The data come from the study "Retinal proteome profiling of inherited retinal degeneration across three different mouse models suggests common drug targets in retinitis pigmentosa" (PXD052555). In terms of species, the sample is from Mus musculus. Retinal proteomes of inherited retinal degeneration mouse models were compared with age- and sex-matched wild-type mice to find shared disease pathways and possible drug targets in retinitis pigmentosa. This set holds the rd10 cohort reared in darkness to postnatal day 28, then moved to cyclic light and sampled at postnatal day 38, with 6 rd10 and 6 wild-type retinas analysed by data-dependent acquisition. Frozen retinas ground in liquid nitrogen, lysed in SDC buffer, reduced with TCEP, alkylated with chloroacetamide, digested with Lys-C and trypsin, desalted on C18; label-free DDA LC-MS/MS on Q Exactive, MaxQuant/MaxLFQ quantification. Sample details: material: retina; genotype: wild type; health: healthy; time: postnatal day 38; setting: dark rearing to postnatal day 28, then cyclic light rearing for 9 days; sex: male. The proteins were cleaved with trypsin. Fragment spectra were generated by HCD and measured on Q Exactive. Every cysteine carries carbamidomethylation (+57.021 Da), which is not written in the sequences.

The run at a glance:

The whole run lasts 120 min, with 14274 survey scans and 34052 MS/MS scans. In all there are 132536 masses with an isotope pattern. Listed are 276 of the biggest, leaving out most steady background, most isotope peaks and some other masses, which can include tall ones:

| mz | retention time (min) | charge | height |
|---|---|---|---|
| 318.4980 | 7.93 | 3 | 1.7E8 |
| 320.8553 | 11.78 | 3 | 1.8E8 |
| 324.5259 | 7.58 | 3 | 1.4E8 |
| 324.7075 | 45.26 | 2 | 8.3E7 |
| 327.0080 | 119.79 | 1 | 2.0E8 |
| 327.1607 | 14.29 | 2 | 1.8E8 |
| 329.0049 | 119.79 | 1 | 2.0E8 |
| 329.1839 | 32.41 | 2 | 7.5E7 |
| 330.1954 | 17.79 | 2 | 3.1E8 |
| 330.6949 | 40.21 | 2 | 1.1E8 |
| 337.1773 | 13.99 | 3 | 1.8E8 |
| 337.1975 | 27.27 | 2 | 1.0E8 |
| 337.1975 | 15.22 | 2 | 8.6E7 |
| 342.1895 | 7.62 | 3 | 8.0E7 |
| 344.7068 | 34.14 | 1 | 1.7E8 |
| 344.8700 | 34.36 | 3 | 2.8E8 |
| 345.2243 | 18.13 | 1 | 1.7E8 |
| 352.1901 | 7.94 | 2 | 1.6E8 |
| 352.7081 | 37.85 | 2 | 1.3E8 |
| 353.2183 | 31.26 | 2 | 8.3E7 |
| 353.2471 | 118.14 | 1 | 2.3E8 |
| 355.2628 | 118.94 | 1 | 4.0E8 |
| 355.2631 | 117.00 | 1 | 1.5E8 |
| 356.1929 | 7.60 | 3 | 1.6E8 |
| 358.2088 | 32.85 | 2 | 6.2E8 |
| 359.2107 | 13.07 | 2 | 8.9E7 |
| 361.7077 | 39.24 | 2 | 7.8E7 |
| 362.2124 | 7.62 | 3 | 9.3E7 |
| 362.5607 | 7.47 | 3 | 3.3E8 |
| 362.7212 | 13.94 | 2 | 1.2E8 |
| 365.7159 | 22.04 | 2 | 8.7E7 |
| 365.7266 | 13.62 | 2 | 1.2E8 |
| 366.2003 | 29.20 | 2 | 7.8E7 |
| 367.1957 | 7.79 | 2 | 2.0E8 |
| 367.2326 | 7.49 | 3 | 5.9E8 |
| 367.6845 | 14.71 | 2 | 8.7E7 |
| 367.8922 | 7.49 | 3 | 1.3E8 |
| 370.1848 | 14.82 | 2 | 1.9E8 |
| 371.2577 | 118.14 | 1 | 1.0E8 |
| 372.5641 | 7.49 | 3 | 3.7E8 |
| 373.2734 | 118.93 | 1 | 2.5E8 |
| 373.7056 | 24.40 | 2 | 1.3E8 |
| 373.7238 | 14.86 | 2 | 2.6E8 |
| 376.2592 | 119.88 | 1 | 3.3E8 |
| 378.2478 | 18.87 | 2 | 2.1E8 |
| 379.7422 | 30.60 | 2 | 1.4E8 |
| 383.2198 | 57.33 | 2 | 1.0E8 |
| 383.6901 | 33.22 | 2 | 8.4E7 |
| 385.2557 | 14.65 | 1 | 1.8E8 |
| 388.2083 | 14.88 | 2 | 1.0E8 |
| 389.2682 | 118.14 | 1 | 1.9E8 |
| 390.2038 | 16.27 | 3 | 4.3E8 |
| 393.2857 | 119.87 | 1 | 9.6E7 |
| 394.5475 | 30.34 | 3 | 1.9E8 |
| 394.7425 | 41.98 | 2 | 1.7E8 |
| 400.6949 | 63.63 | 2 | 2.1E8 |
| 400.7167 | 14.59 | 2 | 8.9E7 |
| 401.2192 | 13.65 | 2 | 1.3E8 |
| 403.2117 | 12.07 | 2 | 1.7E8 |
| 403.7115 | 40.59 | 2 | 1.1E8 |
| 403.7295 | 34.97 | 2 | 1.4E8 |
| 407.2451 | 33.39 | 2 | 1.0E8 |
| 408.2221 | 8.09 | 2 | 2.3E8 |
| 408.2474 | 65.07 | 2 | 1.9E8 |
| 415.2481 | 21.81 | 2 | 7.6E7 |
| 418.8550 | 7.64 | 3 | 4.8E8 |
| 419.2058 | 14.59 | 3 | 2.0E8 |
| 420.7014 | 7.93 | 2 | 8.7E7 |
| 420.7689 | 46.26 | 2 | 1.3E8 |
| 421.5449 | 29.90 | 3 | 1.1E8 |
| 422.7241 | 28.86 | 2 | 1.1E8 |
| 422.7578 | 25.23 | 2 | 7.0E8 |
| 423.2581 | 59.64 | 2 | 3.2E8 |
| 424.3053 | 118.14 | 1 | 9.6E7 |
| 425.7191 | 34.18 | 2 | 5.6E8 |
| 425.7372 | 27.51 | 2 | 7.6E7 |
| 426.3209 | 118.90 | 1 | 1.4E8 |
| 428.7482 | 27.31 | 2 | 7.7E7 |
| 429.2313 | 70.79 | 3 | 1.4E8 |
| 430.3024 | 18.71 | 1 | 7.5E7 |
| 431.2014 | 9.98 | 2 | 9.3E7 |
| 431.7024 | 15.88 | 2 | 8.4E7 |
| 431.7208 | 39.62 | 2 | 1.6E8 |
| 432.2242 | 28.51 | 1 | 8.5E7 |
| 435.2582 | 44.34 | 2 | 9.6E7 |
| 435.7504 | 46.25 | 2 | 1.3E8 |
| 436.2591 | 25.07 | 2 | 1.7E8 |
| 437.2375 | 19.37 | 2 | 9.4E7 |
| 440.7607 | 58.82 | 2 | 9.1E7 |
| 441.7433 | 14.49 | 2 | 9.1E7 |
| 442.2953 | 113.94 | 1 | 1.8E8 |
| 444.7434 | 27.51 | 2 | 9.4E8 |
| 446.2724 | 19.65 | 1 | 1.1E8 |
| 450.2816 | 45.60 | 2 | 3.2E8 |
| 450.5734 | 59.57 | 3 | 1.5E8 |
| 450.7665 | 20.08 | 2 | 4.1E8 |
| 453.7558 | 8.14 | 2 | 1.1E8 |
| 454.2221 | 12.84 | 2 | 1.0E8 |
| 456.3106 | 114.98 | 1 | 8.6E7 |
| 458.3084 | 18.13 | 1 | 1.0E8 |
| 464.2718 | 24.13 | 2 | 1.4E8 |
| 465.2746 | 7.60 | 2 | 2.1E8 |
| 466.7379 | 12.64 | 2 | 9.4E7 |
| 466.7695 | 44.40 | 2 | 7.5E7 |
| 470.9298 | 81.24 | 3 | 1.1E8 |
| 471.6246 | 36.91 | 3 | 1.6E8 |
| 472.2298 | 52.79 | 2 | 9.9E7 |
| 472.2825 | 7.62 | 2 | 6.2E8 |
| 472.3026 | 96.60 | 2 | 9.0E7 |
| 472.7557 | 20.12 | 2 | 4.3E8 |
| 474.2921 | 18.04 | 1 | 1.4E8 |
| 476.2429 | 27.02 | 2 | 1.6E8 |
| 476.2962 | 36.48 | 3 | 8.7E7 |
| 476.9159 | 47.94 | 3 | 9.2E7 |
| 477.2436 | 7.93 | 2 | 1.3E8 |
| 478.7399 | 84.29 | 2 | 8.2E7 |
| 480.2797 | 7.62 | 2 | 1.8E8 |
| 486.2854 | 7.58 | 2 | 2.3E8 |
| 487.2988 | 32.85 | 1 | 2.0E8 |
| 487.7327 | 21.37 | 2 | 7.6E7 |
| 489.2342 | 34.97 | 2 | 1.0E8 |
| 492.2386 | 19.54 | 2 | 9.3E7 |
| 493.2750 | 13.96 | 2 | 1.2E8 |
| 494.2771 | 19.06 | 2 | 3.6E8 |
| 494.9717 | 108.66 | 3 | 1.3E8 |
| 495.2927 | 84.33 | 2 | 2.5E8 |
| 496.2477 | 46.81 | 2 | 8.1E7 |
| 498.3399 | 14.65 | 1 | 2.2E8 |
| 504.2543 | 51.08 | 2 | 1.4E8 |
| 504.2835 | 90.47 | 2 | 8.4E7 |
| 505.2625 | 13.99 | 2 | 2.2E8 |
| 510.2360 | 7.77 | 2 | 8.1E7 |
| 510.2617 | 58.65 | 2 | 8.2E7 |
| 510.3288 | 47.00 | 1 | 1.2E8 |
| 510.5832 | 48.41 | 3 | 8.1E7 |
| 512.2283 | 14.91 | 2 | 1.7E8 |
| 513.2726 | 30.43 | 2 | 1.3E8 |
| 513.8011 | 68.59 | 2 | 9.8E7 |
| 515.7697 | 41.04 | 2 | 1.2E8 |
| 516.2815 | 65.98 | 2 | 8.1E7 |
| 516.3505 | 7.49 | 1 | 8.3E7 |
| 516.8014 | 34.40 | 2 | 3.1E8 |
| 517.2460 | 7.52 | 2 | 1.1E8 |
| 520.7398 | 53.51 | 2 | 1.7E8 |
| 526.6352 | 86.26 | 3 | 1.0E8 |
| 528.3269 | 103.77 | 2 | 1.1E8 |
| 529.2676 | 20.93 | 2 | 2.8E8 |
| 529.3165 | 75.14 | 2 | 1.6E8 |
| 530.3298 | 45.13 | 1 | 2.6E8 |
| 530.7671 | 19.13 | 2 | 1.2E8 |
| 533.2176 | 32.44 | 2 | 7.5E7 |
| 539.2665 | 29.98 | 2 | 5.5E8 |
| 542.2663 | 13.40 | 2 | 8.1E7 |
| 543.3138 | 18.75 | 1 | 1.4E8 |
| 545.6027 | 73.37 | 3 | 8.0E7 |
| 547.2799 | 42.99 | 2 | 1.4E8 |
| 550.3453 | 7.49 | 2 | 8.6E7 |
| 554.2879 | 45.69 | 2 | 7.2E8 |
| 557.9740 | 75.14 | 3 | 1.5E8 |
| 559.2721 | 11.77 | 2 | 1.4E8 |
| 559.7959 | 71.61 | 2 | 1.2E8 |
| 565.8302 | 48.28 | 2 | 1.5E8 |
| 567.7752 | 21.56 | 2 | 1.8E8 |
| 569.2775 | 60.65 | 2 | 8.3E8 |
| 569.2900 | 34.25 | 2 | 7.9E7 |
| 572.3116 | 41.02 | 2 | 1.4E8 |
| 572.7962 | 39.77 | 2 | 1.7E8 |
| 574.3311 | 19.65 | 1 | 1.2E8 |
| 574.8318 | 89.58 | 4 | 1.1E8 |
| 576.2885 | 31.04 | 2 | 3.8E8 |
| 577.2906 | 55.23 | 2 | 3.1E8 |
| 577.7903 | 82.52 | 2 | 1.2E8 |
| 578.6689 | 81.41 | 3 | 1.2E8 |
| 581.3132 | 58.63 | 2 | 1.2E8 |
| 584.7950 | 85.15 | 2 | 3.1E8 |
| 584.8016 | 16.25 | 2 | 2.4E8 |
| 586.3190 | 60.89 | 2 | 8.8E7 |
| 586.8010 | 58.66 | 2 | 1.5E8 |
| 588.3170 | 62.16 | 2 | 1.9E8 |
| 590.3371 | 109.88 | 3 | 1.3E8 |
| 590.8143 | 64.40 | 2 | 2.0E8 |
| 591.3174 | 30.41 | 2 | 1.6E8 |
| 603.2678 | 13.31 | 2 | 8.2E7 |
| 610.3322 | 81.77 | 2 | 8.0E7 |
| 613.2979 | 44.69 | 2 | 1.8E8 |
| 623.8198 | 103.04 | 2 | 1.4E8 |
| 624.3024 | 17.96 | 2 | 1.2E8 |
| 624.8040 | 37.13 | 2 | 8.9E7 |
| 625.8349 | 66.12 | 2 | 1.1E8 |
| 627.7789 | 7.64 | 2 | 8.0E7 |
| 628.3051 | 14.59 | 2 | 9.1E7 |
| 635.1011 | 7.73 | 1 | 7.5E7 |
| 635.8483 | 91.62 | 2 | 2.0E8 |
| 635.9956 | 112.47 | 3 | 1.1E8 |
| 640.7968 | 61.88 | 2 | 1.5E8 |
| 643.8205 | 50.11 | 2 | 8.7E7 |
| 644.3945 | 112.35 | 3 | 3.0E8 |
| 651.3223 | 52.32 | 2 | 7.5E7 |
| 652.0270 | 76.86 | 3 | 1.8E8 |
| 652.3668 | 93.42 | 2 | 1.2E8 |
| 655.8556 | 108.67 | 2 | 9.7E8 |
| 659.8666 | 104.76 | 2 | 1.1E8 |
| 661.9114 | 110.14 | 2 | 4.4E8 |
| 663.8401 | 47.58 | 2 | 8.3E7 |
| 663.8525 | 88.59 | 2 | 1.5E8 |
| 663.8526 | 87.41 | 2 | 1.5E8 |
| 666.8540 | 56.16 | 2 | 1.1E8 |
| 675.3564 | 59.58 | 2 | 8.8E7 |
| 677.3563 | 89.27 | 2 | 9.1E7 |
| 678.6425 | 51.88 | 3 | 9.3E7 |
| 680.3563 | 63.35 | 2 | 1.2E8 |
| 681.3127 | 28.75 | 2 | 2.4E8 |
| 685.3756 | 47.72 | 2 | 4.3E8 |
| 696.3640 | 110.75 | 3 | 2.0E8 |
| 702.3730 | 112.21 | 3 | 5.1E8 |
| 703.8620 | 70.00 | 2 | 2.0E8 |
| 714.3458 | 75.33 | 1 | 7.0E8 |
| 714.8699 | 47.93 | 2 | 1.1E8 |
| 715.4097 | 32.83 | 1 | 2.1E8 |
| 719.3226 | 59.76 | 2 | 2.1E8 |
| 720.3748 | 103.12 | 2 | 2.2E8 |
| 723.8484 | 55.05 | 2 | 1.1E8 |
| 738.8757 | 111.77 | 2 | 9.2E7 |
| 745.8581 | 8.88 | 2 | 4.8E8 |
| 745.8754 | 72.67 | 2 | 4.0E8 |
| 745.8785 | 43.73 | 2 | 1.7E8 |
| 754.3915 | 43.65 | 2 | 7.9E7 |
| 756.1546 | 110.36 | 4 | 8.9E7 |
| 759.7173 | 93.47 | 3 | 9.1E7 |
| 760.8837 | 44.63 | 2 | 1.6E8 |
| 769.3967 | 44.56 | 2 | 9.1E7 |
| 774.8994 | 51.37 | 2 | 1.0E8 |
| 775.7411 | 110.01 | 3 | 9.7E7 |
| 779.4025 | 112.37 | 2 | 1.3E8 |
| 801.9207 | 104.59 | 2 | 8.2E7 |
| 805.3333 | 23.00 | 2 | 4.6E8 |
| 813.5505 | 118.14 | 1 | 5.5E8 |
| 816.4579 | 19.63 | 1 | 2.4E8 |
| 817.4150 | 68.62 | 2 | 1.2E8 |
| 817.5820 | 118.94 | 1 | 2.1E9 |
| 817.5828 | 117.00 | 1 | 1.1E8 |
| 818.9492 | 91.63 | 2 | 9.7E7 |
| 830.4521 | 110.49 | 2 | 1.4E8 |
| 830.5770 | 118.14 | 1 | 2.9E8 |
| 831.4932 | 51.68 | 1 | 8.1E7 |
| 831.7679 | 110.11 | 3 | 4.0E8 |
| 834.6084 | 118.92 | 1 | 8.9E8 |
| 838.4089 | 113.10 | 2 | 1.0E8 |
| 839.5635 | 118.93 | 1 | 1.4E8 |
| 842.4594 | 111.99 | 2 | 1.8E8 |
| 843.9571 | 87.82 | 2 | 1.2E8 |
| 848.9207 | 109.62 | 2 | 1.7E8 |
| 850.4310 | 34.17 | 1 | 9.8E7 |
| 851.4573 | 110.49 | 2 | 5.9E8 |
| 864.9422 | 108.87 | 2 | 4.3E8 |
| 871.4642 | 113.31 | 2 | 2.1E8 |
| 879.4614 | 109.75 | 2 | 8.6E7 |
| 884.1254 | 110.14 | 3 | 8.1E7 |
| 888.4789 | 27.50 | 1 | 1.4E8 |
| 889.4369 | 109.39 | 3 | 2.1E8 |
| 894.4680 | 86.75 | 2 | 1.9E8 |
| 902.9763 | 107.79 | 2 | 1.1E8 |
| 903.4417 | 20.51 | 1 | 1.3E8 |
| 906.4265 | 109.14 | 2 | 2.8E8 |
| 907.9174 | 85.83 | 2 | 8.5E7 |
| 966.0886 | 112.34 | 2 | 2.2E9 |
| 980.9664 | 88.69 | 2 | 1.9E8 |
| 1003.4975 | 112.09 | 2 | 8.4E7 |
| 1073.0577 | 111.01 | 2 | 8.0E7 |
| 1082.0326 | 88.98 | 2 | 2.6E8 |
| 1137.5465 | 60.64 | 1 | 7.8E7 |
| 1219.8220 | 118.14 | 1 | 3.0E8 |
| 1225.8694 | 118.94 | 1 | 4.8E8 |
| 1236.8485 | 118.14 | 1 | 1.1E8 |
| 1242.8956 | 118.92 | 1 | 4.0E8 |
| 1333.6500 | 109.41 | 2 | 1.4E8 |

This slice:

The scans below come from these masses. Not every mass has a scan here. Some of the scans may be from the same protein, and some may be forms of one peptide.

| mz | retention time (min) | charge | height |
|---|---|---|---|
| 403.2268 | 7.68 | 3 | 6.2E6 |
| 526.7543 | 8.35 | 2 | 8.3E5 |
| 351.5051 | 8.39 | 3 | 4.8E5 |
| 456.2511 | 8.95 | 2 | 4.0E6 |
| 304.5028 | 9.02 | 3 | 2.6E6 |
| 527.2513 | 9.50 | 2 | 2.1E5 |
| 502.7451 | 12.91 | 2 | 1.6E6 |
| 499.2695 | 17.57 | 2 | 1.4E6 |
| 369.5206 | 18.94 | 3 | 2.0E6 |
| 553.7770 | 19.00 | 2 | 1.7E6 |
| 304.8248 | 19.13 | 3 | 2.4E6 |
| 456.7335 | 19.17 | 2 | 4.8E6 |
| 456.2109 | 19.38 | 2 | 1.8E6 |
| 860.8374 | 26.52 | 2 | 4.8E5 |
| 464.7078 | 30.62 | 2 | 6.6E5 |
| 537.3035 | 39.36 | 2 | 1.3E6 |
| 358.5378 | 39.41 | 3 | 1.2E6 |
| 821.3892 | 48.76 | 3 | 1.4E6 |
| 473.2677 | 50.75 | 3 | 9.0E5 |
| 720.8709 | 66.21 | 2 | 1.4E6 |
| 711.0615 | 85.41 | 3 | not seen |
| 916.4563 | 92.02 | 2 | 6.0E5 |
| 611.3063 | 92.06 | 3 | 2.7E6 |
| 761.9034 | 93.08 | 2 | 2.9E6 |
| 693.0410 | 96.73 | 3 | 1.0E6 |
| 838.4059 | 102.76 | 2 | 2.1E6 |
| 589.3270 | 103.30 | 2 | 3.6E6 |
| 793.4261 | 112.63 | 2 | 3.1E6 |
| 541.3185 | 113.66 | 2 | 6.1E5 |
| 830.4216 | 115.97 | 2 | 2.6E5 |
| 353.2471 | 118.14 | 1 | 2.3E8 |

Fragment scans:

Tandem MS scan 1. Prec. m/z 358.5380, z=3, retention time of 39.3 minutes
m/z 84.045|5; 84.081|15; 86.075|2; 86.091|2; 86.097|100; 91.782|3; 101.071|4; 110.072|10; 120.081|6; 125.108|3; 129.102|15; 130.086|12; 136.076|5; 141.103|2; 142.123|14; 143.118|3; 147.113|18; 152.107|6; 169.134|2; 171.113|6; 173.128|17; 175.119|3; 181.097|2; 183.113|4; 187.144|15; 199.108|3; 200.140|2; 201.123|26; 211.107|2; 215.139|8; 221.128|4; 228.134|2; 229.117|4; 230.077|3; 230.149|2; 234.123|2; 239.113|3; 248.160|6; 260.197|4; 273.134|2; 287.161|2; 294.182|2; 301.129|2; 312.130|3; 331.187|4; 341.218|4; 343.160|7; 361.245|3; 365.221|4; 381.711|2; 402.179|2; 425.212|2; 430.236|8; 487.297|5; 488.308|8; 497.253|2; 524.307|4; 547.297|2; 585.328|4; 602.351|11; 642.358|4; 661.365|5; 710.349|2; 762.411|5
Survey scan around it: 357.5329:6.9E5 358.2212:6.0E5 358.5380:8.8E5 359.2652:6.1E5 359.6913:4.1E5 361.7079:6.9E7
Matched peaks:
147.11	y(1)
248.16	y(2)
361.25	y(3)
524.31	y(4)
661.37	y(5)
331.19	y(5)++
762.41	y(6)
381.71	y(6)++
430.24	y(7)++
287.16	y(7)+++
215.14	b(2)
129.10	y(1)-H2O
130.09	y(1)-NH3
230.15	y(2)-H2O
294.18	b(3)-H2O
187.14	a(2)
171.11	internal TP-CO
181.10	internal TP-H2O
199.11	internal TP
239.11	internal TH
273.13	internal HY-CO
301.13	internal HY
402.18	internal THY
84.08	K-NH3 immonium
86.10	L/I immonium
110.07	H immonium
136.08	Y immonium
Proposed peptides: {"LTPTHYLTK": "99%"}
Source protein: Dolichyl-diphosphooligosaccharide--protein glycosyltransferase subunit 2 (Rpn2, Q9DBG6)

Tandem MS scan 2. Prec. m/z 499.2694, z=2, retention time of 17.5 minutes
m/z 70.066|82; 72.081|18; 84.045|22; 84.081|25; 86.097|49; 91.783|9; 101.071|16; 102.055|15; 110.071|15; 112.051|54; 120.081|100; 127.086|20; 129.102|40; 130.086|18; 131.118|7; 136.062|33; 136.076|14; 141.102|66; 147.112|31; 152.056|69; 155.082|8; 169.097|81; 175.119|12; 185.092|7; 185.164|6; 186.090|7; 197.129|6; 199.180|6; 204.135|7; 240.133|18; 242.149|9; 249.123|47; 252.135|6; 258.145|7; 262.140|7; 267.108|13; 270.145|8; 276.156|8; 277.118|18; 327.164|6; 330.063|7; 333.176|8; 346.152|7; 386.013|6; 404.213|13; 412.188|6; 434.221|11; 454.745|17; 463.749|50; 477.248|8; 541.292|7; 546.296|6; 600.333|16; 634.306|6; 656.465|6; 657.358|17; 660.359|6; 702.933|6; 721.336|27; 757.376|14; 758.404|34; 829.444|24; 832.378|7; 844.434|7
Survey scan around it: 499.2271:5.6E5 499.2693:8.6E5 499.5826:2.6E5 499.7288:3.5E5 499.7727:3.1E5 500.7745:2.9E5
Matched peaks:
147.11	y(1)
262.14	y(2)
333.18	y(3)
404.21	y(4)
600.33	y(6)
657.36	y(7)
758.40	y(8)
829.44	y(9)
463.75	y(10)++
169.10	b(2)
240.13	b(3)
129.10	y(1)-H2O
130.09	y(1)-NH3
454.75	y(10)-H2O++
477.25	b(6)-H2O
141.10	a(2)
242.15	internal VAA
252.14	internal PAT-H2O
270.15	internal PAT
327.16	internal PATG
70.07	P immonium
72.08	V immonium
84.08	K-NH3 immonium
Proposed peptides: {"APATGPVAADK": "99%"}
Source protein: Potassium/sodium hyperpolarization-activated cyclic nucleotide-gated channel 1 (Hcn1, O88704)

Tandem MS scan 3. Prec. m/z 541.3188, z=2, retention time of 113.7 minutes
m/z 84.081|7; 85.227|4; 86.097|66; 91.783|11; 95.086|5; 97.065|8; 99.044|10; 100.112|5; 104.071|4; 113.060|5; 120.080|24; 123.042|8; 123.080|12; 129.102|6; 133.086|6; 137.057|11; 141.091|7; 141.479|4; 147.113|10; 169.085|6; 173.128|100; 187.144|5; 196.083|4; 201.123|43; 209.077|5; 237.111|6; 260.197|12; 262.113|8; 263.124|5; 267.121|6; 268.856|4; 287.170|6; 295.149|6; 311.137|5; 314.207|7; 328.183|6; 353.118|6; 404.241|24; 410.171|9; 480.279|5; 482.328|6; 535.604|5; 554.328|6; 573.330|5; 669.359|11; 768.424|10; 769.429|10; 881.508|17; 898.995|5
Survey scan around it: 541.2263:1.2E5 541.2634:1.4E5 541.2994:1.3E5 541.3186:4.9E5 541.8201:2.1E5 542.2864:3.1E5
Matched peaks:
147.11	y(1)
260.20	y(2)
554.33	y(4)
669.36	y(5)
768.42	y(6)
881.51	y(7)
201.12	b(2)
314.21	b(3)
129.10	y(1)-H2O
173.13	a(2)
328.18	internal LVD
410.17	internal DFF
84.08	K-NH3 immonium
86.10	L/I immonium
120.08	F immonium
Proposed peptides: {"SLLVDFFLK": "99%"}
Source protein: Anoctamin-2 (Ano2, Q8CFW1)

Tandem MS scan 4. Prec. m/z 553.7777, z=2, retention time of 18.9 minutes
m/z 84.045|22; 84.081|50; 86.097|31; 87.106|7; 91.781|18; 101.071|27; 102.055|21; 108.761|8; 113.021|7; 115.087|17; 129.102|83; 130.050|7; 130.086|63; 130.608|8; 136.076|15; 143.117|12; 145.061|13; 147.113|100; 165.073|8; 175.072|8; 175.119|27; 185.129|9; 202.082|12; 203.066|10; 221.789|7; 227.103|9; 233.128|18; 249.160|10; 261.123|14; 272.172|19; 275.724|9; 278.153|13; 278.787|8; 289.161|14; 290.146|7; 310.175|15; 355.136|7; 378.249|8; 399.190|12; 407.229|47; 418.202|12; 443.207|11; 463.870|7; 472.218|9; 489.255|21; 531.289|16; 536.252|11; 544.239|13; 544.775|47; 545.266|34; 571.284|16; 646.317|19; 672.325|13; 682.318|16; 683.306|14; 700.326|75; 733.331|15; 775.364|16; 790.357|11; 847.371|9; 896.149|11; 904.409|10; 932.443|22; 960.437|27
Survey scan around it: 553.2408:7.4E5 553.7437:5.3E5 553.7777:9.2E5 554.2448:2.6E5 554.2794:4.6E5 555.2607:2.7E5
Matched peaks:
147.11	y(1)
310.18	y(2)
407.23	y(3)
489.26	y(8)++
472.22	b(4)
571.28	b(5)
700.33	b(6)
399.19	b(7)++
960.44	b(8)
129.10	y(1)-H2O
130.09	y(1)-NH3
682.32	b(6)-H2O
683.31	b(6)-NH3
102.06	a(1)
672.33	a(6)
932.44	a(8)
544.78	p-H2O++
545.27	p-NH3++
227.10	internal EP
233.13	internal PY-CO
261.12	internal PY
84.05	E-H2O immonium
84.08	K-NH3 immonium
136.08	Y immonium
Proposed peptides: {"EGERVEPYK": "99%"}
Source protein: ATP-dependent RNA helicase A (Dhx9, O70133)

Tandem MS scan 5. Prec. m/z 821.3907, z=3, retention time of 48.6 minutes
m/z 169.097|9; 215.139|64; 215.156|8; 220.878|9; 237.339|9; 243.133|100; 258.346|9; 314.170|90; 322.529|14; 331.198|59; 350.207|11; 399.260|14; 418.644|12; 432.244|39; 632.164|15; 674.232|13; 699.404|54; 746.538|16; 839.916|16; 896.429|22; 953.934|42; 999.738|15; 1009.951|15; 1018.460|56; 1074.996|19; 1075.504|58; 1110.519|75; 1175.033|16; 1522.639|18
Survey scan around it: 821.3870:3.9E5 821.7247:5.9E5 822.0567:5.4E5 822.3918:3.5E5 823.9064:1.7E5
Matched peaks:
331.20	y(3)
432.24	y(4)
699.40	y(7)
350.21	y(7)++
896.43	y(18)++
953.93	y(19)++
1018.46	y(20)++
1075.00	y(21)++
1110.52	y(22)++
1175.03	y(23)++
243.13	b(2)
314.17	b(3)
1009.95	y(20)-NH3++
215.14	a(2)
169.10	internal AP
Proposed peptides: {"LEAIEDDSGRETDSSSAPAVTPSK": "90%"}
Source protein: Ubiquitin carboxyl-terminal hydrolase 14 (Usp14, Q9JMA1)

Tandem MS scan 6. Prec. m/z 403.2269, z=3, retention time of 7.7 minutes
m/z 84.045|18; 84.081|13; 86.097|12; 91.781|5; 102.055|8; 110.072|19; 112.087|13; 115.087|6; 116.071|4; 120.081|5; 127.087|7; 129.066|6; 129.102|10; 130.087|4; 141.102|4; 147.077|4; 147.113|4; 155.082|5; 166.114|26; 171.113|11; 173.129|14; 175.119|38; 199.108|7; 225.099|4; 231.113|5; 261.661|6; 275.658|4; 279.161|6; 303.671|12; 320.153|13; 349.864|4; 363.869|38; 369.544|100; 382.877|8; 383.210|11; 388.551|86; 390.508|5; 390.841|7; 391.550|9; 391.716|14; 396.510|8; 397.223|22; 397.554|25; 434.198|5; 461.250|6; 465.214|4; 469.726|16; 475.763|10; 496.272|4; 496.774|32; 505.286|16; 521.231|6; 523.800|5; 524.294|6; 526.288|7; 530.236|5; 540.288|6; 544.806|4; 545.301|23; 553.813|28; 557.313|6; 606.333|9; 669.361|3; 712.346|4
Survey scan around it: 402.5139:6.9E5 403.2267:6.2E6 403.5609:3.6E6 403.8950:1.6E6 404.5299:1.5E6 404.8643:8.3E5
Matched peaks:
175.12	y(1)
166.11	y(2)++
557.31	y(4)
279.16	y(4)++
391.72	y(6)++
505.29	y(8)++
553.81	y(9)++
369.54	y(9)+++
199.11	b(2)
540.29	y(4)-NH3
461.25	y(7)-NH3++
496.77	y(8)-NH3++
544.81	y(9)-H2O++
545.30	y(9)-NH3++
171.11	a(2)
397.22	p-H2O+++
397.55	p-NH3+++
84.05	E-H2O immonium
102.06	E immonium
112.09	R-NH3 immonium
Proposed peptides: {"TPARPQPERR": "99%"}
Source protein: H1.10 linker histone (H1f10, A0A991ENW0)

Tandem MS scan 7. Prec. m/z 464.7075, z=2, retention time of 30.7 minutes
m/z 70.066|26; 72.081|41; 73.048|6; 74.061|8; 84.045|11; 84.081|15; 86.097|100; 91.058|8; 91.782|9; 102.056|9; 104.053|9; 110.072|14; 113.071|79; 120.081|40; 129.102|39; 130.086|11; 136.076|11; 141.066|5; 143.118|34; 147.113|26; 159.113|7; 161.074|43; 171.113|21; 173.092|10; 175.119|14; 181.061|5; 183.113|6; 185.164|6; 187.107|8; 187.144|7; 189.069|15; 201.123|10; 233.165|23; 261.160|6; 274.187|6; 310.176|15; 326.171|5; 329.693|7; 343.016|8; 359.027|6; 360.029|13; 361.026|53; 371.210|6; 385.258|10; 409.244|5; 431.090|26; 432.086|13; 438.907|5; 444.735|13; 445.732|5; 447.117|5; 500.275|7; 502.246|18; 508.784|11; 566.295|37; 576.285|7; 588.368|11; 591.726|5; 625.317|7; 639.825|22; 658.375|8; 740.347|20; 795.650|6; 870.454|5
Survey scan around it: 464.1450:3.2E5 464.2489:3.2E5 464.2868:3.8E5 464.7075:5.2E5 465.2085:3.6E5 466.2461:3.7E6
Matched peaks:
147.11	y(1)
310.18	y(2)
409.24	y(3)
625.32	y(5)
740.35	y(6)
189.07	b(2)
129.10	y(1)-H2O
130.09	y(1)-NH3
161.07	a(2)
72.08	V immonium
84.05	E-H2O immonium
84.08	K-NH3 immonium
102.06	E immonium
104.05	M immonium
136.08	Y immonium
Proposed peptides: {"GMDSEVYK": "99%"}
Source protein: Potassium/sodium hyperpolarization-activated cyclic nucleotide-gated channel 1 (Hcn1, O88704)

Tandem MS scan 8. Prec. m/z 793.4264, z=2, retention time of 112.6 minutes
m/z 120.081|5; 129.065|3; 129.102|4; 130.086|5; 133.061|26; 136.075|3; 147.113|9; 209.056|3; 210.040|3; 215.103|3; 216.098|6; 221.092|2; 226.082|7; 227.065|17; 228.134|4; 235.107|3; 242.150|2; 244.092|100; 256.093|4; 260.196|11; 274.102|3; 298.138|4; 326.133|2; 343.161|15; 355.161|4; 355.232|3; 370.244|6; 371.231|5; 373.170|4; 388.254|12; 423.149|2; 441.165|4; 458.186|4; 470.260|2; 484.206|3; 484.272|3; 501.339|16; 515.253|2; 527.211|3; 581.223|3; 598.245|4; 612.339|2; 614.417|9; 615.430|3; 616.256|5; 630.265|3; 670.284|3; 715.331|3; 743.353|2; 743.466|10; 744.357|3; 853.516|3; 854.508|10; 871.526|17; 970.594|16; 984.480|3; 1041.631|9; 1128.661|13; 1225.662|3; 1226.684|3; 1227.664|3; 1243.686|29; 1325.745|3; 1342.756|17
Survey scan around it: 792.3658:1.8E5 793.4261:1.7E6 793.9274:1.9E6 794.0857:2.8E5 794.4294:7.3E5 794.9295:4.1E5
Matched peaks:
147.11	y(1)
260.20	y(2)
388.25	y(3)
501.34	y(4)
614.42	y(5)
743.47	y(6)
871.53	y(7)
970.59	y(8)
1041.63	y(9)
1128.66	y(10)
1243.69	y(11)
1342.76	y(12)
244.09	b(2)
343.16	b(3)
458.19	b(4)
616.26	b(6)
715.33	b(7)
129.10	y(1)-H2O
130.09	y(1)-NH3
370.24	y(3)-H2O
371.23	y(3)-NH3
853.52	y(7)-H2O
226.08	b(2)-H2O
227.07	b(2)-NH3
326.13	b(3)-NH3
441.17	b(4)-NH3
527.21	b(5)-H2O
598.25	b(6)-H2O
216.10	a(2)
215.10	internal VD
228.13	internal QV
242.15	internal LQ
256.09	internal DSA-H2O
274.10	internal DSA
355.23	internal LLQ
373.17	internal VDSA
470.26	internal VQEL
484.27	internal QELL
Proposed peptides: {"DQVDSAVQELLQLK": "99%"}
Source protein: Bifunctional glutamate/proline--tRNA ligase (Eprs1, Q8CGC7)

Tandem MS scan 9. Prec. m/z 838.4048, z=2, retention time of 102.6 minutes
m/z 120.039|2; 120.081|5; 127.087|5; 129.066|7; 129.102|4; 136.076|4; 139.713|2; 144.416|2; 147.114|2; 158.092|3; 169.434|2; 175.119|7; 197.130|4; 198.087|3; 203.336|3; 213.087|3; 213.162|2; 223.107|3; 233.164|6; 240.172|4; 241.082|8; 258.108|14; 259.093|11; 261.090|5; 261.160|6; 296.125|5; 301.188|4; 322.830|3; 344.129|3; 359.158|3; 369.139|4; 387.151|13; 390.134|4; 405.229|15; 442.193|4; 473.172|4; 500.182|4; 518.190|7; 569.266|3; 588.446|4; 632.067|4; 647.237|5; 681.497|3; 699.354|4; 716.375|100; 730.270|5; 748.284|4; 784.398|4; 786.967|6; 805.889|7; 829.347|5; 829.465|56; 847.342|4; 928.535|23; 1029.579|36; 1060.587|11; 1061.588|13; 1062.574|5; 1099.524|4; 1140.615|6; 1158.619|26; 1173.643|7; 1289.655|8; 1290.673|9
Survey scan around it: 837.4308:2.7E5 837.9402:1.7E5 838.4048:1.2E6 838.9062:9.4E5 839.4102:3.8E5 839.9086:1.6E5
Matched peaks:
175.12	y(1)
405.23	y(3)
716.38	y(6)
829.47	y(7)
928.54	y(8)
1029.58	y(9)
1158.62	y(10)
1289.66	y(11)
129.07	b(2)
258.11	b(3)
387.15	b(4)
518.19	b(5)
647.24	b(6)
748.28	b(7)
847.34	b(8)
158.09	y(1)-NH3
699.35	y(6)-NH3
1140.62	y(10)-H2O
369.14	b(4)-H2O
500.18	b(5)-H2O
730.27	b(7)-H2O
829.35	b(8)-H2O
359.16	a(4)
197.13	internal PV
213.16	internal VI
241.08	internal EE-H2O
259.09	internal EE
261.09	internal EM
390.13	internal EEM
Proposed peptides: {"GAEEMETVIPVDVMR": "99%"}
Source protein: Parkinson disease protein 7 homolog (Park7, Q99LX0)

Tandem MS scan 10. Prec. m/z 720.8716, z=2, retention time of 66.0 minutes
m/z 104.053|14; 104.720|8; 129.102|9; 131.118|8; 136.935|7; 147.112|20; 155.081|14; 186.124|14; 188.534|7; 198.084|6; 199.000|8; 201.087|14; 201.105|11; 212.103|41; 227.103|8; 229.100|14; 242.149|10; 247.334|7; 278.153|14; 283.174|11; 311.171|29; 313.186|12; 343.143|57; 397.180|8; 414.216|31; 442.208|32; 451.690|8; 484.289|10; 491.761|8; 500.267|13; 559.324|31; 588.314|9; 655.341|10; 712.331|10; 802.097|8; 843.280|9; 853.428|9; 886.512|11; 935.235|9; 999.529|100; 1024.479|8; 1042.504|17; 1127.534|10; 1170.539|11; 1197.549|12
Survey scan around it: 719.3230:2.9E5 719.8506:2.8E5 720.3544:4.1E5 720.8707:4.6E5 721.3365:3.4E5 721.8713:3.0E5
Matched peaks:
147.11	y(1)
278.15	y(2)
559.32	y(5)
999.53	y(9)
500.27	y(9)++
229.10	b(2)
343.14	b(3)
442.21	b(4)
129.10	y(1)-H2O
201.11	a(2)
414.22	a(4)
212.10	internal PN
311.17	internal PNV
104.05	M immonium
Proposed peptides: {"MPNVPNTQPAIMK": "99%"}
Source protein: Secretory carrier-associated membrane protein 1 (Scamp1, Q8K021)

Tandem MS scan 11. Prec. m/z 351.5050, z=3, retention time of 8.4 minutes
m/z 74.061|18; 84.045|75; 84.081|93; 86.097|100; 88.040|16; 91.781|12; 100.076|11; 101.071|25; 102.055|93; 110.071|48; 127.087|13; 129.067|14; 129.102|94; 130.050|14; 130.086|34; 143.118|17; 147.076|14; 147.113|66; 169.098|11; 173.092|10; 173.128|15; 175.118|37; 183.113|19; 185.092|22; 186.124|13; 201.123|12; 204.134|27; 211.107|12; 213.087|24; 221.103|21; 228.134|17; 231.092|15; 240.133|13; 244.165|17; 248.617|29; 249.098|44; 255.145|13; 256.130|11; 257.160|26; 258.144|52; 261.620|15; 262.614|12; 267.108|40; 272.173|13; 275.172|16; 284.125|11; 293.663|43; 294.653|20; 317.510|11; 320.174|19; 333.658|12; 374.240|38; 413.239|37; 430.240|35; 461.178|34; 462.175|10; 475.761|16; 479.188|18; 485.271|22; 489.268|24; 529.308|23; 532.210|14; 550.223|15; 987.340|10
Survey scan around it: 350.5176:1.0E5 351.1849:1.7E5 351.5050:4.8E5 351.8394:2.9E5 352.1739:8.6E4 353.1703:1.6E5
Matched peaks:
147.11	y(1)
74.06	y(1)++
275.17	y(2)
374.24	y(3)
267.11	b(2)
479.19	b(4)
550.22	b(5)
129.10	y(1)-H2O
130.09	y(1)-NH3
257.16	y(2)-H2O
258.14	y(2)-NH3
485.27	y(4)-H2O
249.10	b(2)-H2O
461.18	b(4)-H2O
231.09	b(4)-H2O++
532.21	b(5)-H2O
102.06	a(1)
284.13	internal PDA
84.05	E-H2O immonium
84.08	K-NH3 immonium
88.04	D immonium
101.07	Q immonium
110.07	H immonium
Proposed peptides: {"EHPDAEVQK": "99%"}
Source protein: Thiopurine S-methyltransferase (Tpmt, O55060)

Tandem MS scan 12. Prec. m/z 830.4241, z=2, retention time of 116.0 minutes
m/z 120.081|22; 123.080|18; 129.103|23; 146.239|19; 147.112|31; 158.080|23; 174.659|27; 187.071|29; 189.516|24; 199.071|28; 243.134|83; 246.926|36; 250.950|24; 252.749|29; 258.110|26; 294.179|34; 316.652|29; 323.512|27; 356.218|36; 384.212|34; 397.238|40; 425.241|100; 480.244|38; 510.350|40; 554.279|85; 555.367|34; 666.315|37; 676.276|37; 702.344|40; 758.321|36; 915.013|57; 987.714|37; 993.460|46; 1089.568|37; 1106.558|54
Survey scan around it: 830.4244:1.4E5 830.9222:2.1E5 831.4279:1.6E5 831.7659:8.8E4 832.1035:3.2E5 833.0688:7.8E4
Matched peaks:
147.11	y(1)
294.18	y(2)
480.24	y(4)
666.32	y(5)
1106.56	y(9)
199.07	b(2)
425.24	b(4)
554.28	b(5)
129.10	y(1)-H2O
356.22	internal ILE
120.08	F immonium
Proposed peptides: {"(pyro)-QSILELAQQWGEFK": "99%"}
Source protein: Branched-chain-amino-acid aminotransferase, cytosolic (Bcat1, P24288)

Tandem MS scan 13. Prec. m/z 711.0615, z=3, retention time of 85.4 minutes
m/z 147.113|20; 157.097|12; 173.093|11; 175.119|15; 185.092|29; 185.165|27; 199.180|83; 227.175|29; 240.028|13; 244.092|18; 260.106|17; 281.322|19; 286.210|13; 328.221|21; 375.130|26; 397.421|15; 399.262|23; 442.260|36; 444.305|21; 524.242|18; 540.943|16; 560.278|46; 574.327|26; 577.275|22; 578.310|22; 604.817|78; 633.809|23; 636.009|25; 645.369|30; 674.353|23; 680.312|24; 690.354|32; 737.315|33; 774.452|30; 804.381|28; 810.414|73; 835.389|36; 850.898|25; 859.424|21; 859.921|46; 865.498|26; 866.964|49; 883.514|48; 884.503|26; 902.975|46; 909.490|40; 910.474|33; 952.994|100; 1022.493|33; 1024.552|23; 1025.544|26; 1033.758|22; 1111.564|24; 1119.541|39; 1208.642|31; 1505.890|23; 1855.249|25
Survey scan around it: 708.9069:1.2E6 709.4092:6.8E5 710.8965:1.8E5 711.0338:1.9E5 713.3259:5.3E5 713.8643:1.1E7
Matched peaks:
175.12	y(1)
444.31	y(3)
883.51	y(8)
442.26	y(8)++
810.41	y(15)++
866.96	y(16)++
952.99	y(18)++
227.18	b(2)
328.22	b(3)
399.26	b(4)
865.50	y(8)-H2O
199.18	a(2)
Proposed peptides: {"LITAIGDVVNHDPAVGDRLR": "90%"}
Source protein: Glycogen phosphorylase, muscle form (Pygm, Q9WUB3)

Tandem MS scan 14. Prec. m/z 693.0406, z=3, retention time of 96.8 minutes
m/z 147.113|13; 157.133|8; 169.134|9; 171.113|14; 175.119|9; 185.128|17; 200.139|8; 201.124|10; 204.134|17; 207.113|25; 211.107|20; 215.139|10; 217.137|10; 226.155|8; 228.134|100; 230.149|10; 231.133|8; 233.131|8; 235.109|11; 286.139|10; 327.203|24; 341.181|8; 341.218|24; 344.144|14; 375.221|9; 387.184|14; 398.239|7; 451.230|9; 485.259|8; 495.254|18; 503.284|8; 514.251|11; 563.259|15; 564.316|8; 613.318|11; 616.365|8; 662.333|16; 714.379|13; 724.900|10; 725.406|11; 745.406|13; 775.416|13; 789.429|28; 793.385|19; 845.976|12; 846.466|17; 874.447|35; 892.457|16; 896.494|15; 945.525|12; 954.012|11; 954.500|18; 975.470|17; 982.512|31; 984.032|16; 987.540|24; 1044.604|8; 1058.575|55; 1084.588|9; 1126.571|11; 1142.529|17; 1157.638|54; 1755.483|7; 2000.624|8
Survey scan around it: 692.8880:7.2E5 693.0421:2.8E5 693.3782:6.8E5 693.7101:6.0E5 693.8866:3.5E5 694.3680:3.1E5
Matched peaks:
147.11	y(1)
204.13	y(2)
495.25	y(4)
724.90	y(13)++
789.43	y(14)++
845.98	y(15)++
896.49	y(16)++
954.01	y(17)++
982.51	y(18)++
171.11	b(2)
286.14	b(3)
387.18	b(4)
725.41	y(13)++ 13C
Proposed peptides: {"IGDTIEFRGPNGLLVYQGK": "99%"}
Source protein: NADH-cytochrome b5 reductase 3 (Cyb5r3, Q9DCN2)
Likely also present: VQVALEELQDLK (2+), giving b(2) 228.13, b(3) 327.20, y(3) 375.22, b(4) 398.24, y(4) 503.28, y(5) 616.37, y(6) 745.41, y(7) 874.45, y(8) 987.54, y(9) 1058.58, y(10) 1157.64

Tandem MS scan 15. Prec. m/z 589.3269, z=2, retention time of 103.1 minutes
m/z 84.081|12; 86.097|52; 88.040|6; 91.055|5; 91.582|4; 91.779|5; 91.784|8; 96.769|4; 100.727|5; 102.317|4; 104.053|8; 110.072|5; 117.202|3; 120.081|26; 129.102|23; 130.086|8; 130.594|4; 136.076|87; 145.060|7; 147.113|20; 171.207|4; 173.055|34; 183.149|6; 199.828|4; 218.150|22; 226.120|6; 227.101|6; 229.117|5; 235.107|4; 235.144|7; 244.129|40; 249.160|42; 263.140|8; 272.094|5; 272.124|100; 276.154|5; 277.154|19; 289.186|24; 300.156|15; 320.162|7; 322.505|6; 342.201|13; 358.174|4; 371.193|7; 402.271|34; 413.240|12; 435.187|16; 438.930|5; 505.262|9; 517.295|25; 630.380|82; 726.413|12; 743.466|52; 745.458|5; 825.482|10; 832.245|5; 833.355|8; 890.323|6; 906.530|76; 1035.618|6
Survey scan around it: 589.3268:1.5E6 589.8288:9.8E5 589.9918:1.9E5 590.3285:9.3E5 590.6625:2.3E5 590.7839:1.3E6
Matched peaks:
147.11	y(1)
218.15	y(2)
289.19	y(3)
402.27	y(4)
517.30	y(5)
630.38	y(6)
743.47	y(7)
906.53	y(8)
173.06	b(2)
272.12	b(3)
435.19	b(4)
129.10	y(1)-H2O
130.09	y(1)-NH3
88.04	a(1)
145.06	a(2)
244.13	a(3)
229.12	internal LD
235.14	internal VY-CO
249.16	internal YI-CO
263.14	internal VY
277.15	internal YI
300.16	internal DLA
320.16	internal GVY
342.20	internal ILD
371.19	internal DLAA
413.24	internal LDLA
505.26	internal YILD
84.08	K-NH3 immonium
86.10	L/I immonium
136.08	Y immonium
Proposed peptides: {"DGVYILDLAAK": "99%"}
Source protein: ATP-citrate synthase (Acly, Q91V92)

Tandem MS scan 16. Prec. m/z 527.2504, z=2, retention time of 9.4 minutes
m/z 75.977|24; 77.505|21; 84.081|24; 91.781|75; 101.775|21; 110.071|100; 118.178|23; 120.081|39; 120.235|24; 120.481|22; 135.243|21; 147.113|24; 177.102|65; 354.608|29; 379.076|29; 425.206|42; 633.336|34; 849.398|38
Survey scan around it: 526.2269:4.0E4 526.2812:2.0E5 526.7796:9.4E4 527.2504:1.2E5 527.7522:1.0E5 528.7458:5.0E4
Matched peaks:
147.11	y(1)
633.34	y(5)
849.40	y(7)
425.21	y(7)++
177.10	a(2)
84.08	K-NH3 immonium
120.08	F immonium
Proposed peptides: {"GFSESERNK": "55%"}
Source protein: eIF5-mimic protein 2 (Bzw1, Q9CQC6), if the peptide is right

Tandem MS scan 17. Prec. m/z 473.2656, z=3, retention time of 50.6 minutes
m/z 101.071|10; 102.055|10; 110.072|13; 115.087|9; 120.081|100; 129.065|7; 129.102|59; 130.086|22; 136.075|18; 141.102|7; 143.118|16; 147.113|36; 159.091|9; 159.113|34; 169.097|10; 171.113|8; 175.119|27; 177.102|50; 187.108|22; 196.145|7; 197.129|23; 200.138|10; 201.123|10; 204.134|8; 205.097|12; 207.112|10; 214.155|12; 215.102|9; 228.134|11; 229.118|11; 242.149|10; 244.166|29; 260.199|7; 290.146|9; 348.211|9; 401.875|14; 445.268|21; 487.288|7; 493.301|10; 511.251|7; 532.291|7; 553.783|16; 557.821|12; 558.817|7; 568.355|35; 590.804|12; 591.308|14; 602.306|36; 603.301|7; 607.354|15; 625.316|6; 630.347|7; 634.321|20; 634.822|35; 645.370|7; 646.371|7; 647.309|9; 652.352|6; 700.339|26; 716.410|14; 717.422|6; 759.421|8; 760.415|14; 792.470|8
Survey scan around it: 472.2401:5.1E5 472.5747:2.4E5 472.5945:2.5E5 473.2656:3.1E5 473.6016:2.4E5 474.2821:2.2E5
Matched peaks:
147.11	y(1)
260.20	y(2)
159.11	y(3)++
348.21	y(7)++
792.47	y(8)
445.27	y(9)++
645.37	y(13)++
242.15	b(2)
129.10	y(1)-H2O
130.09	y(1)-NH3
511.25	b(5)-H2O
101.07	a(1)
214.16	a(2)
110.07	H immonium
Proposed peptides: {"QIADTPPHVAAGLK": "99%"}
Source protein: Splicing factor 45 (Rbm17, Q8JZX4)

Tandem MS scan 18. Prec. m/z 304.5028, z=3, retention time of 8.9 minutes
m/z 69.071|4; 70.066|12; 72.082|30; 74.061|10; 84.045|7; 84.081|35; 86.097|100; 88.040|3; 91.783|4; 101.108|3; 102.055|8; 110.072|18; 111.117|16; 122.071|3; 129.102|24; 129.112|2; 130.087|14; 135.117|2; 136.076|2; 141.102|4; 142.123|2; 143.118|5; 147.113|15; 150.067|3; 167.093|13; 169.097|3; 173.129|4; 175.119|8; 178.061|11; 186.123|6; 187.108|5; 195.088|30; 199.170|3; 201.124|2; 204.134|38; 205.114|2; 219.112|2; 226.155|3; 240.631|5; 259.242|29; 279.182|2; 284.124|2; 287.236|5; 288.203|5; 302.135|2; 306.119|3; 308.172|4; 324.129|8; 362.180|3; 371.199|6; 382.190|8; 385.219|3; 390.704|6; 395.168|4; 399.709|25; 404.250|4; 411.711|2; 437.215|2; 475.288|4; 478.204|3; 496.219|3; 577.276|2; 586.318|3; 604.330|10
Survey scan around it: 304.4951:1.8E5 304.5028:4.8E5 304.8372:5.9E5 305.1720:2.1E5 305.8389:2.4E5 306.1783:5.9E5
Matched peaks:
147.11	y(1)
74.06	y(1)++
204.13	y(2)
404.25	y(4)
475.29	y(5)
604.33	y(6)
371.20	y(7)++
399.71	y(8)++
308.17	b(3)
437.22	b(4)
219.11	b(4)++
129.10	y(1)-H2O
130.09	y(1)-NH3
186.12	y(2)-H2O
187.11	y(2)-NH3
586.32	y(6)-H2O
390.70	y(8)-H2O++
143.12	a(2)
167.09	internal GH-CO
173.13	internal TV-CO
195.09	internal GH
201.12	internal TV
284.12	internal EAT-H2O
302.14	internal EAT
306.12	internal GHE-H2O
324.13	internal GHE
395.17	internal GHEA
72.08	V immonium
84.05	E-H2O immonium
84.08	K-NH3 immonium
86.10	L/I immonium
101.11	K immonium
102.06	E immonium
110.07	H immonium
Proposed peptides: {"LGHEATVGK": "99%"}
Source protein: ATP-citrate synthase (Acly, Q91V92)

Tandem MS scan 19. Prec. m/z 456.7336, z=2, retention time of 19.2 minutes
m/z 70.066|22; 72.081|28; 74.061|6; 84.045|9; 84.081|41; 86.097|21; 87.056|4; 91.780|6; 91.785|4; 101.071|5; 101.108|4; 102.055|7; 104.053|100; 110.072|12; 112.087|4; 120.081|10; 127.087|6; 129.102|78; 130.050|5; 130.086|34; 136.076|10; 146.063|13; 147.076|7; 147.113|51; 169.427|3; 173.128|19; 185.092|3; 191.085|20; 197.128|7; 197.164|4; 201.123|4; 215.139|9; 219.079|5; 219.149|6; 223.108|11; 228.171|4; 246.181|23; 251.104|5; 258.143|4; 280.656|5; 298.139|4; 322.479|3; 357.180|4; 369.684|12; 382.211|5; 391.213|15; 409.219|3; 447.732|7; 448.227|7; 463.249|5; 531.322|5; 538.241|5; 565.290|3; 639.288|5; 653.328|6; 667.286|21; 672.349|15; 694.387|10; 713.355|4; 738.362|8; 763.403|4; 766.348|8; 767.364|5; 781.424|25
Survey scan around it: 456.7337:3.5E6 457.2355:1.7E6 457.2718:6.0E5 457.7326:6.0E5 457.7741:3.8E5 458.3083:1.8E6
Matched peaks:
147.11	y(1)
246.18	y(2)
531.32	y(4)
694.39	y(5)
781.42	y(6)
391.21	y(6)++
219.08	b(2)
538.24	b(4)
667.29	b(5)
766.35	b(6)
129.10	y(1)-H2O
130.09	y(1)-NH3
228.17	y(2)-H2O
763.40	y(6)-H2O
382.21	y(6)-H2O++
191.09	a(2)
639.29	a(5)
738.36	a(6)
447.73	p-H2O++
448.23	p-NH3++
223.11	internal SY-CO
251.10	internal SY
72.08	V immonium
84.05	E-H2O immonium
84.08	K-NH3 immonium
101.11	K immonium
102.06	E immonium
104.05	M immonium
112.09	R-NH3 immonium
136.08	Y immonium
Proposed peptides: {"MSYREVK": "99%"}
Source protein: Excitatory amino acid transporter 1 (Slc1a3, P56564)

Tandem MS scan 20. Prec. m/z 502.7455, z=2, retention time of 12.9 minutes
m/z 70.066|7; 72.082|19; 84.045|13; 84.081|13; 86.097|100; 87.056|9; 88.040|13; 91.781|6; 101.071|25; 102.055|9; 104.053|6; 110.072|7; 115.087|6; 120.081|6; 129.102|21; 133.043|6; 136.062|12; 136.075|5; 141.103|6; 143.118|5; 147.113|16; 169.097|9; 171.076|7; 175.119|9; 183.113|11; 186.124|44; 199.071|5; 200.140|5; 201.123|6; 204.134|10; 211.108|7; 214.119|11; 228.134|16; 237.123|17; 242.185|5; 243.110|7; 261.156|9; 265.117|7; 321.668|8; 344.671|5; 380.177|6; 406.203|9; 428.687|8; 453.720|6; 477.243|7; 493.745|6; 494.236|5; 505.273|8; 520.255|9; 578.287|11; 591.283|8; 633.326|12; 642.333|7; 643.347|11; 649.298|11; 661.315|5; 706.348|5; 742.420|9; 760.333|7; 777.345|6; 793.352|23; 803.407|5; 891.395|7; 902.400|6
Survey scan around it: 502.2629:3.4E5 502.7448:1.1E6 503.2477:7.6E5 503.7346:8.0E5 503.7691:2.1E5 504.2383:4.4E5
Matched peaks:
147.11	y(1)
261.16	y(2)
520.26	y(4)
649.30	y(5)
891.40	y(7)
228.13	b(2)
129.10	y(1)-H2O
760.33	y(6)-NH3
380.18	y(6)-H2O++
211.11	b(2)-NH3
200.14	a(2)
493.75	p-H2O++
494.24	p-NH3++
84.05	E-H2O immonium
84.08	K-NH3 immonium
86.10	L/I immonium
87.06	N immonium
101.07	Q immonium
102.06	E immonium
104.05	M immonium
Proposed peptides: {"LNQEMQNK": "99%"}
Source protein: BBSome complex member BBS7 (Bbs7, Q8K2G4)

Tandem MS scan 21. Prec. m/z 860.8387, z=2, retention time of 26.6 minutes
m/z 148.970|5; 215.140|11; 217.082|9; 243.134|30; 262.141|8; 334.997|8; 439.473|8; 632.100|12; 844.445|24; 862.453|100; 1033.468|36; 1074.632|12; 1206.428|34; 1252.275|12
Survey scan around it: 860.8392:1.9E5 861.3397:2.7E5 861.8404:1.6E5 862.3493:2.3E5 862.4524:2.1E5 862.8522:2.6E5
Matched peaks:
262.14	y(2)
1206.43	y(10)
243.13	b(2)
215.14	a(2)
Proposed peptides: {"LEANSPEDDEDDEDK": "60%"}
Source protein: Anoctamin-2 (Ano2, Q8CFW1), if the peptide is right

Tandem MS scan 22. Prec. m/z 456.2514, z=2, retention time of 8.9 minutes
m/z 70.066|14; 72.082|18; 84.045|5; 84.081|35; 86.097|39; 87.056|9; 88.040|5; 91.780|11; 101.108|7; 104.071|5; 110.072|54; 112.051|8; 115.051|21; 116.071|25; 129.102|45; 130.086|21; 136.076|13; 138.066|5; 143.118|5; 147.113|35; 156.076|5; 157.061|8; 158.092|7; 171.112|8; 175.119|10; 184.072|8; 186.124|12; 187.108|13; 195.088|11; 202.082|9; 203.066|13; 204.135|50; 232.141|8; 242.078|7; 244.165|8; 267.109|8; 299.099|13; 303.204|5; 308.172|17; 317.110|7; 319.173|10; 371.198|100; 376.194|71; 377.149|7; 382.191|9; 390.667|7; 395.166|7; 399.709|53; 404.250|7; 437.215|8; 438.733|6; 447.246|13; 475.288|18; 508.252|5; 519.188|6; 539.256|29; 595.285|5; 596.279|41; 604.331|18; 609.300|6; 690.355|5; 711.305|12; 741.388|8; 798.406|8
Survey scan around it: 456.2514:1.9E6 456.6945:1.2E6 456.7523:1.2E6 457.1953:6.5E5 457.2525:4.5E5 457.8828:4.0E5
Same neutral mass as scan 18, at another charge and at about the same time. The peaks in common include scan 18's b(4), y(1), y(2), y(4), y(5), y(6), y(7)++ and y(8)++.
Matched peaks:
147.11	y(1)
204.14	y(2)
303.20	y(3)
404.25	y(4)
475.29	y(5)
604.33	y(6)
741.39	y(7)
371.20	y(7)++
798.41	y(8)
399.71	y(8)++
171.11	b(2)
308.17	b(3)
437.22	b(4)
508.25	b(5)
609.30	b(6)
129.10	y(1)-H2O
130.09	y(1)-NH3
186.12	y(2)-H2O
187.11	y(2)-NH3
690.36	b(7)-H2O
143.12	a(2)
447.25	p-H2O++
195.09	internal GH
267.11	internal HE
395.17	internal GHEA
72.08	V immonium
84.05	E-H2O immonium
84.08	K-NH3 immonium
86.10	L/I immonium
101.11	K immonium
110.07	H immonium
Proposed peptides: {"LGHEATVGK": "99%"}
Source protein: ATP-citrate synthase (Acly, Q91V92)
Likely also present: GGSDGYGSGR (2+), giving b(2) 115.05, y(1) 175.12, b(3) 202.08, y(2) 232.14, b(4) 317.11, y(3) 319.17, y(4) 376.19, y(5) 539.26, y(6) 596.28, y(7) 711.31

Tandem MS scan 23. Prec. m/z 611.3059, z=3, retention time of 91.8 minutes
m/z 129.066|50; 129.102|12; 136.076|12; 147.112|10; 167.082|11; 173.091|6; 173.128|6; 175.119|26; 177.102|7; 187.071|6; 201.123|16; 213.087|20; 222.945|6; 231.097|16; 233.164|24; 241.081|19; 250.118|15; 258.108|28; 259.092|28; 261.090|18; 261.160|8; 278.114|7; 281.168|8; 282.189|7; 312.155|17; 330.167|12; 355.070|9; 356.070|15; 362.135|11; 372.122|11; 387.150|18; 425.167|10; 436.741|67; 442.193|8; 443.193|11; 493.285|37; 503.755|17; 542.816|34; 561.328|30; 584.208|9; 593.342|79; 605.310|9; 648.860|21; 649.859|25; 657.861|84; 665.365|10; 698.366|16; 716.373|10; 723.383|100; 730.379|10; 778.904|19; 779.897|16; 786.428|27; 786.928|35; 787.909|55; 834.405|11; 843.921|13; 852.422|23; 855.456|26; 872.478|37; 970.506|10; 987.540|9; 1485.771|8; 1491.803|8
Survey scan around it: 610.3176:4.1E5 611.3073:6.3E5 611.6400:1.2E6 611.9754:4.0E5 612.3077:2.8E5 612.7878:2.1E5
Against scan 9, the neutral mass is about 156.10 Da heavier. Shared peaks include scan 9's b(2), b(3), b(4) and y(1). Moved by the same mass: that scan's y(3) to 561.33 (y(4) here), y(6) to 872.48 (y(7) here).
Matched peaks:
175.12	y(1)
561.33	y(4)
281.17	y(4)++
872.48	y(7)
436.74	y(7)++
493.29	y(8)++
542.82	y(9)++
593.34	y(10)++
657.86	y(11)++
723.38	y(12)++
787.91	y(13)++
852.42	y(14)++
129.07	b(2)
258.11	b(3)
387.15	b(4)
330.17	y(5)-NH3++
855.46	y(7)-NH3
648.86	y(11)-H2O++
778.90	y(13)-H2O++
173.13	internal TV-CO
201.12	internal TV
213.09	internal ET-H2O
231.10	internal ET
241.08	internal EE-H2O
259.09	internal EE
261.09	internal EM
312.16	internal PVD
362.14	internal MET
698.37	internal PVDVMR
Proposed peptides: {"GAEEMETVIPVDVMRR": "99%"}
Source protein: Parkinson disease protein 7 homolog (Park7, Q99LX0)

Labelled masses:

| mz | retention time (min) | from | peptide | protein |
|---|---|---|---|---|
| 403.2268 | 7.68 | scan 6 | TPARPQPERR | H1f10 |
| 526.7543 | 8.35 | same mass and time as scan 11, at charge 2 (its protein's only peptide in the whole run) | EHPDAEVQK | Tpmt (rests on one peptide) |
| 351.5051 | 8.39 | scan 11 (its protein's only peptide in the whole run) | EHPDAEVQK | Tpmt (rests on one peptide) |
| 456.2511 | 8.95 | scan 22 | LGHEATVGK | Acly |
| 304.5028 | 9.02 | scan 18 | LGHEATVGK | Acly |
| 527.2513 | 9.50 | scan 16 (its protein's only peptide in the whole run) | GFSESERNK (uncertain) | Bzw1, if the peptide is right (rests on one peptide) |
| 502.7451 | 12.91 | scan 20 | LNQEMQNK | Bbs7 |
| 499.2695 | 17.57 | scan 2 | APATGPVAADK | Hcn1 |
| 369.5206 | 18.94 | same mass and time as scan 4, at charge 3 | EGERVEPYK | Dhx9 |
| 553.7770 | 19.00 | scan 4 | EGERVEPYK | Dhx9 |
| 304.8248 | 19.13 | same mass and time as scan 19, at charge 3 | MSYREVK | Slc1a3 |
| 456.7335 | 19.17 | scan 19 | MSYREVK | Slc1a3 |
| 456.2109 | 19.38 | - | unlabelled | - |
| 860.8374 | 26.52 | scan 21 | LEANSPEDDEDDEDK (uncertain) | Ano2, if the peptide is right |
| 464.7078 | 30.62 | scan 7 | GMDSEVYK | Hcn1 |
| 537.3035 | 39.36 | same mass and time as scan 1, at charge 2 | LTPTHYLTK | Rpn2 |
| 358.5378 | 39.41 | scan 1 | LTPTHYLTK | Rpn2 |
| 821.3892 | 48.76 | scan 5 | LEAIEDDSGRETDSSSAPAVTPSK | Usp14 |
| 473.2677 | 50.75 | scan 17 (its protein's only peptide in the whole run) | QIADTPPHVAAGLK | Rbm17 (rests on one peptide) |
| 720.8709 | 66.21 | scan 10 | MPNVPNTQPAIMK | Scamp1 |
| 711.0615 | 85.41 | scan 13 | LITAIGDVVNHDPAVGDRLR | Pygm |
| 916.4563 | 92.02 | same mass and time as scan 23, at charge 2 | GAEEMETVIPVDVMRR | Park7 |
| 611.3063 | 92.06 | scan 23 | GAEEMETVIPVDVMRR | Park7 |
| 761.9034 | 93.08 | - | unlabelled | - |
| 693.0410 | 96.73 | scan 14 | IGDTIEFRGPNGLLVYQGK | Cyb5r3 |
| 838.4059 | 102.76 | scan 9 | GAEEMETVIPVDVMR | Park7 |
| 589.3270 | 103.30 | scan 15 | DGVYILDLAAK | Acly |
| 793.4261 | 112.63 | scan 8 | DQVDSAVQELLQLK | Eprs1 |
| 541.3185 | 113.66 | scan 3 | SLLVDFFLK | Ano2 |
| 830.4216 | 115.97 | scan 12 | (pyro)-QSILELAQQWGEFK | Bcat1 |
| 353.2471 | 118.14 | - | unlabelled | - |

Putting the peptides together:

- Scans 2 and 7: 2 peptides of Potassium/sodium hyperpolarization-activated cyclic nucleotide-gated channel 1 (Hcn1, O88704). These scans cover residues 25-35 and 231-238 of its 910 residues.
- Scans 9 and 23: 2 peptides of Parkinson disease protein 7 homolog (Park7, Q99LX0). These scans cover residues 13-28 of its 189 residues.
- Scans 15, 18 and 22: 2 peptides of ATP-citrate synthase (Acly, Q91V92). These scans cover residues 89-97 and 210-220 of its 1091 residues.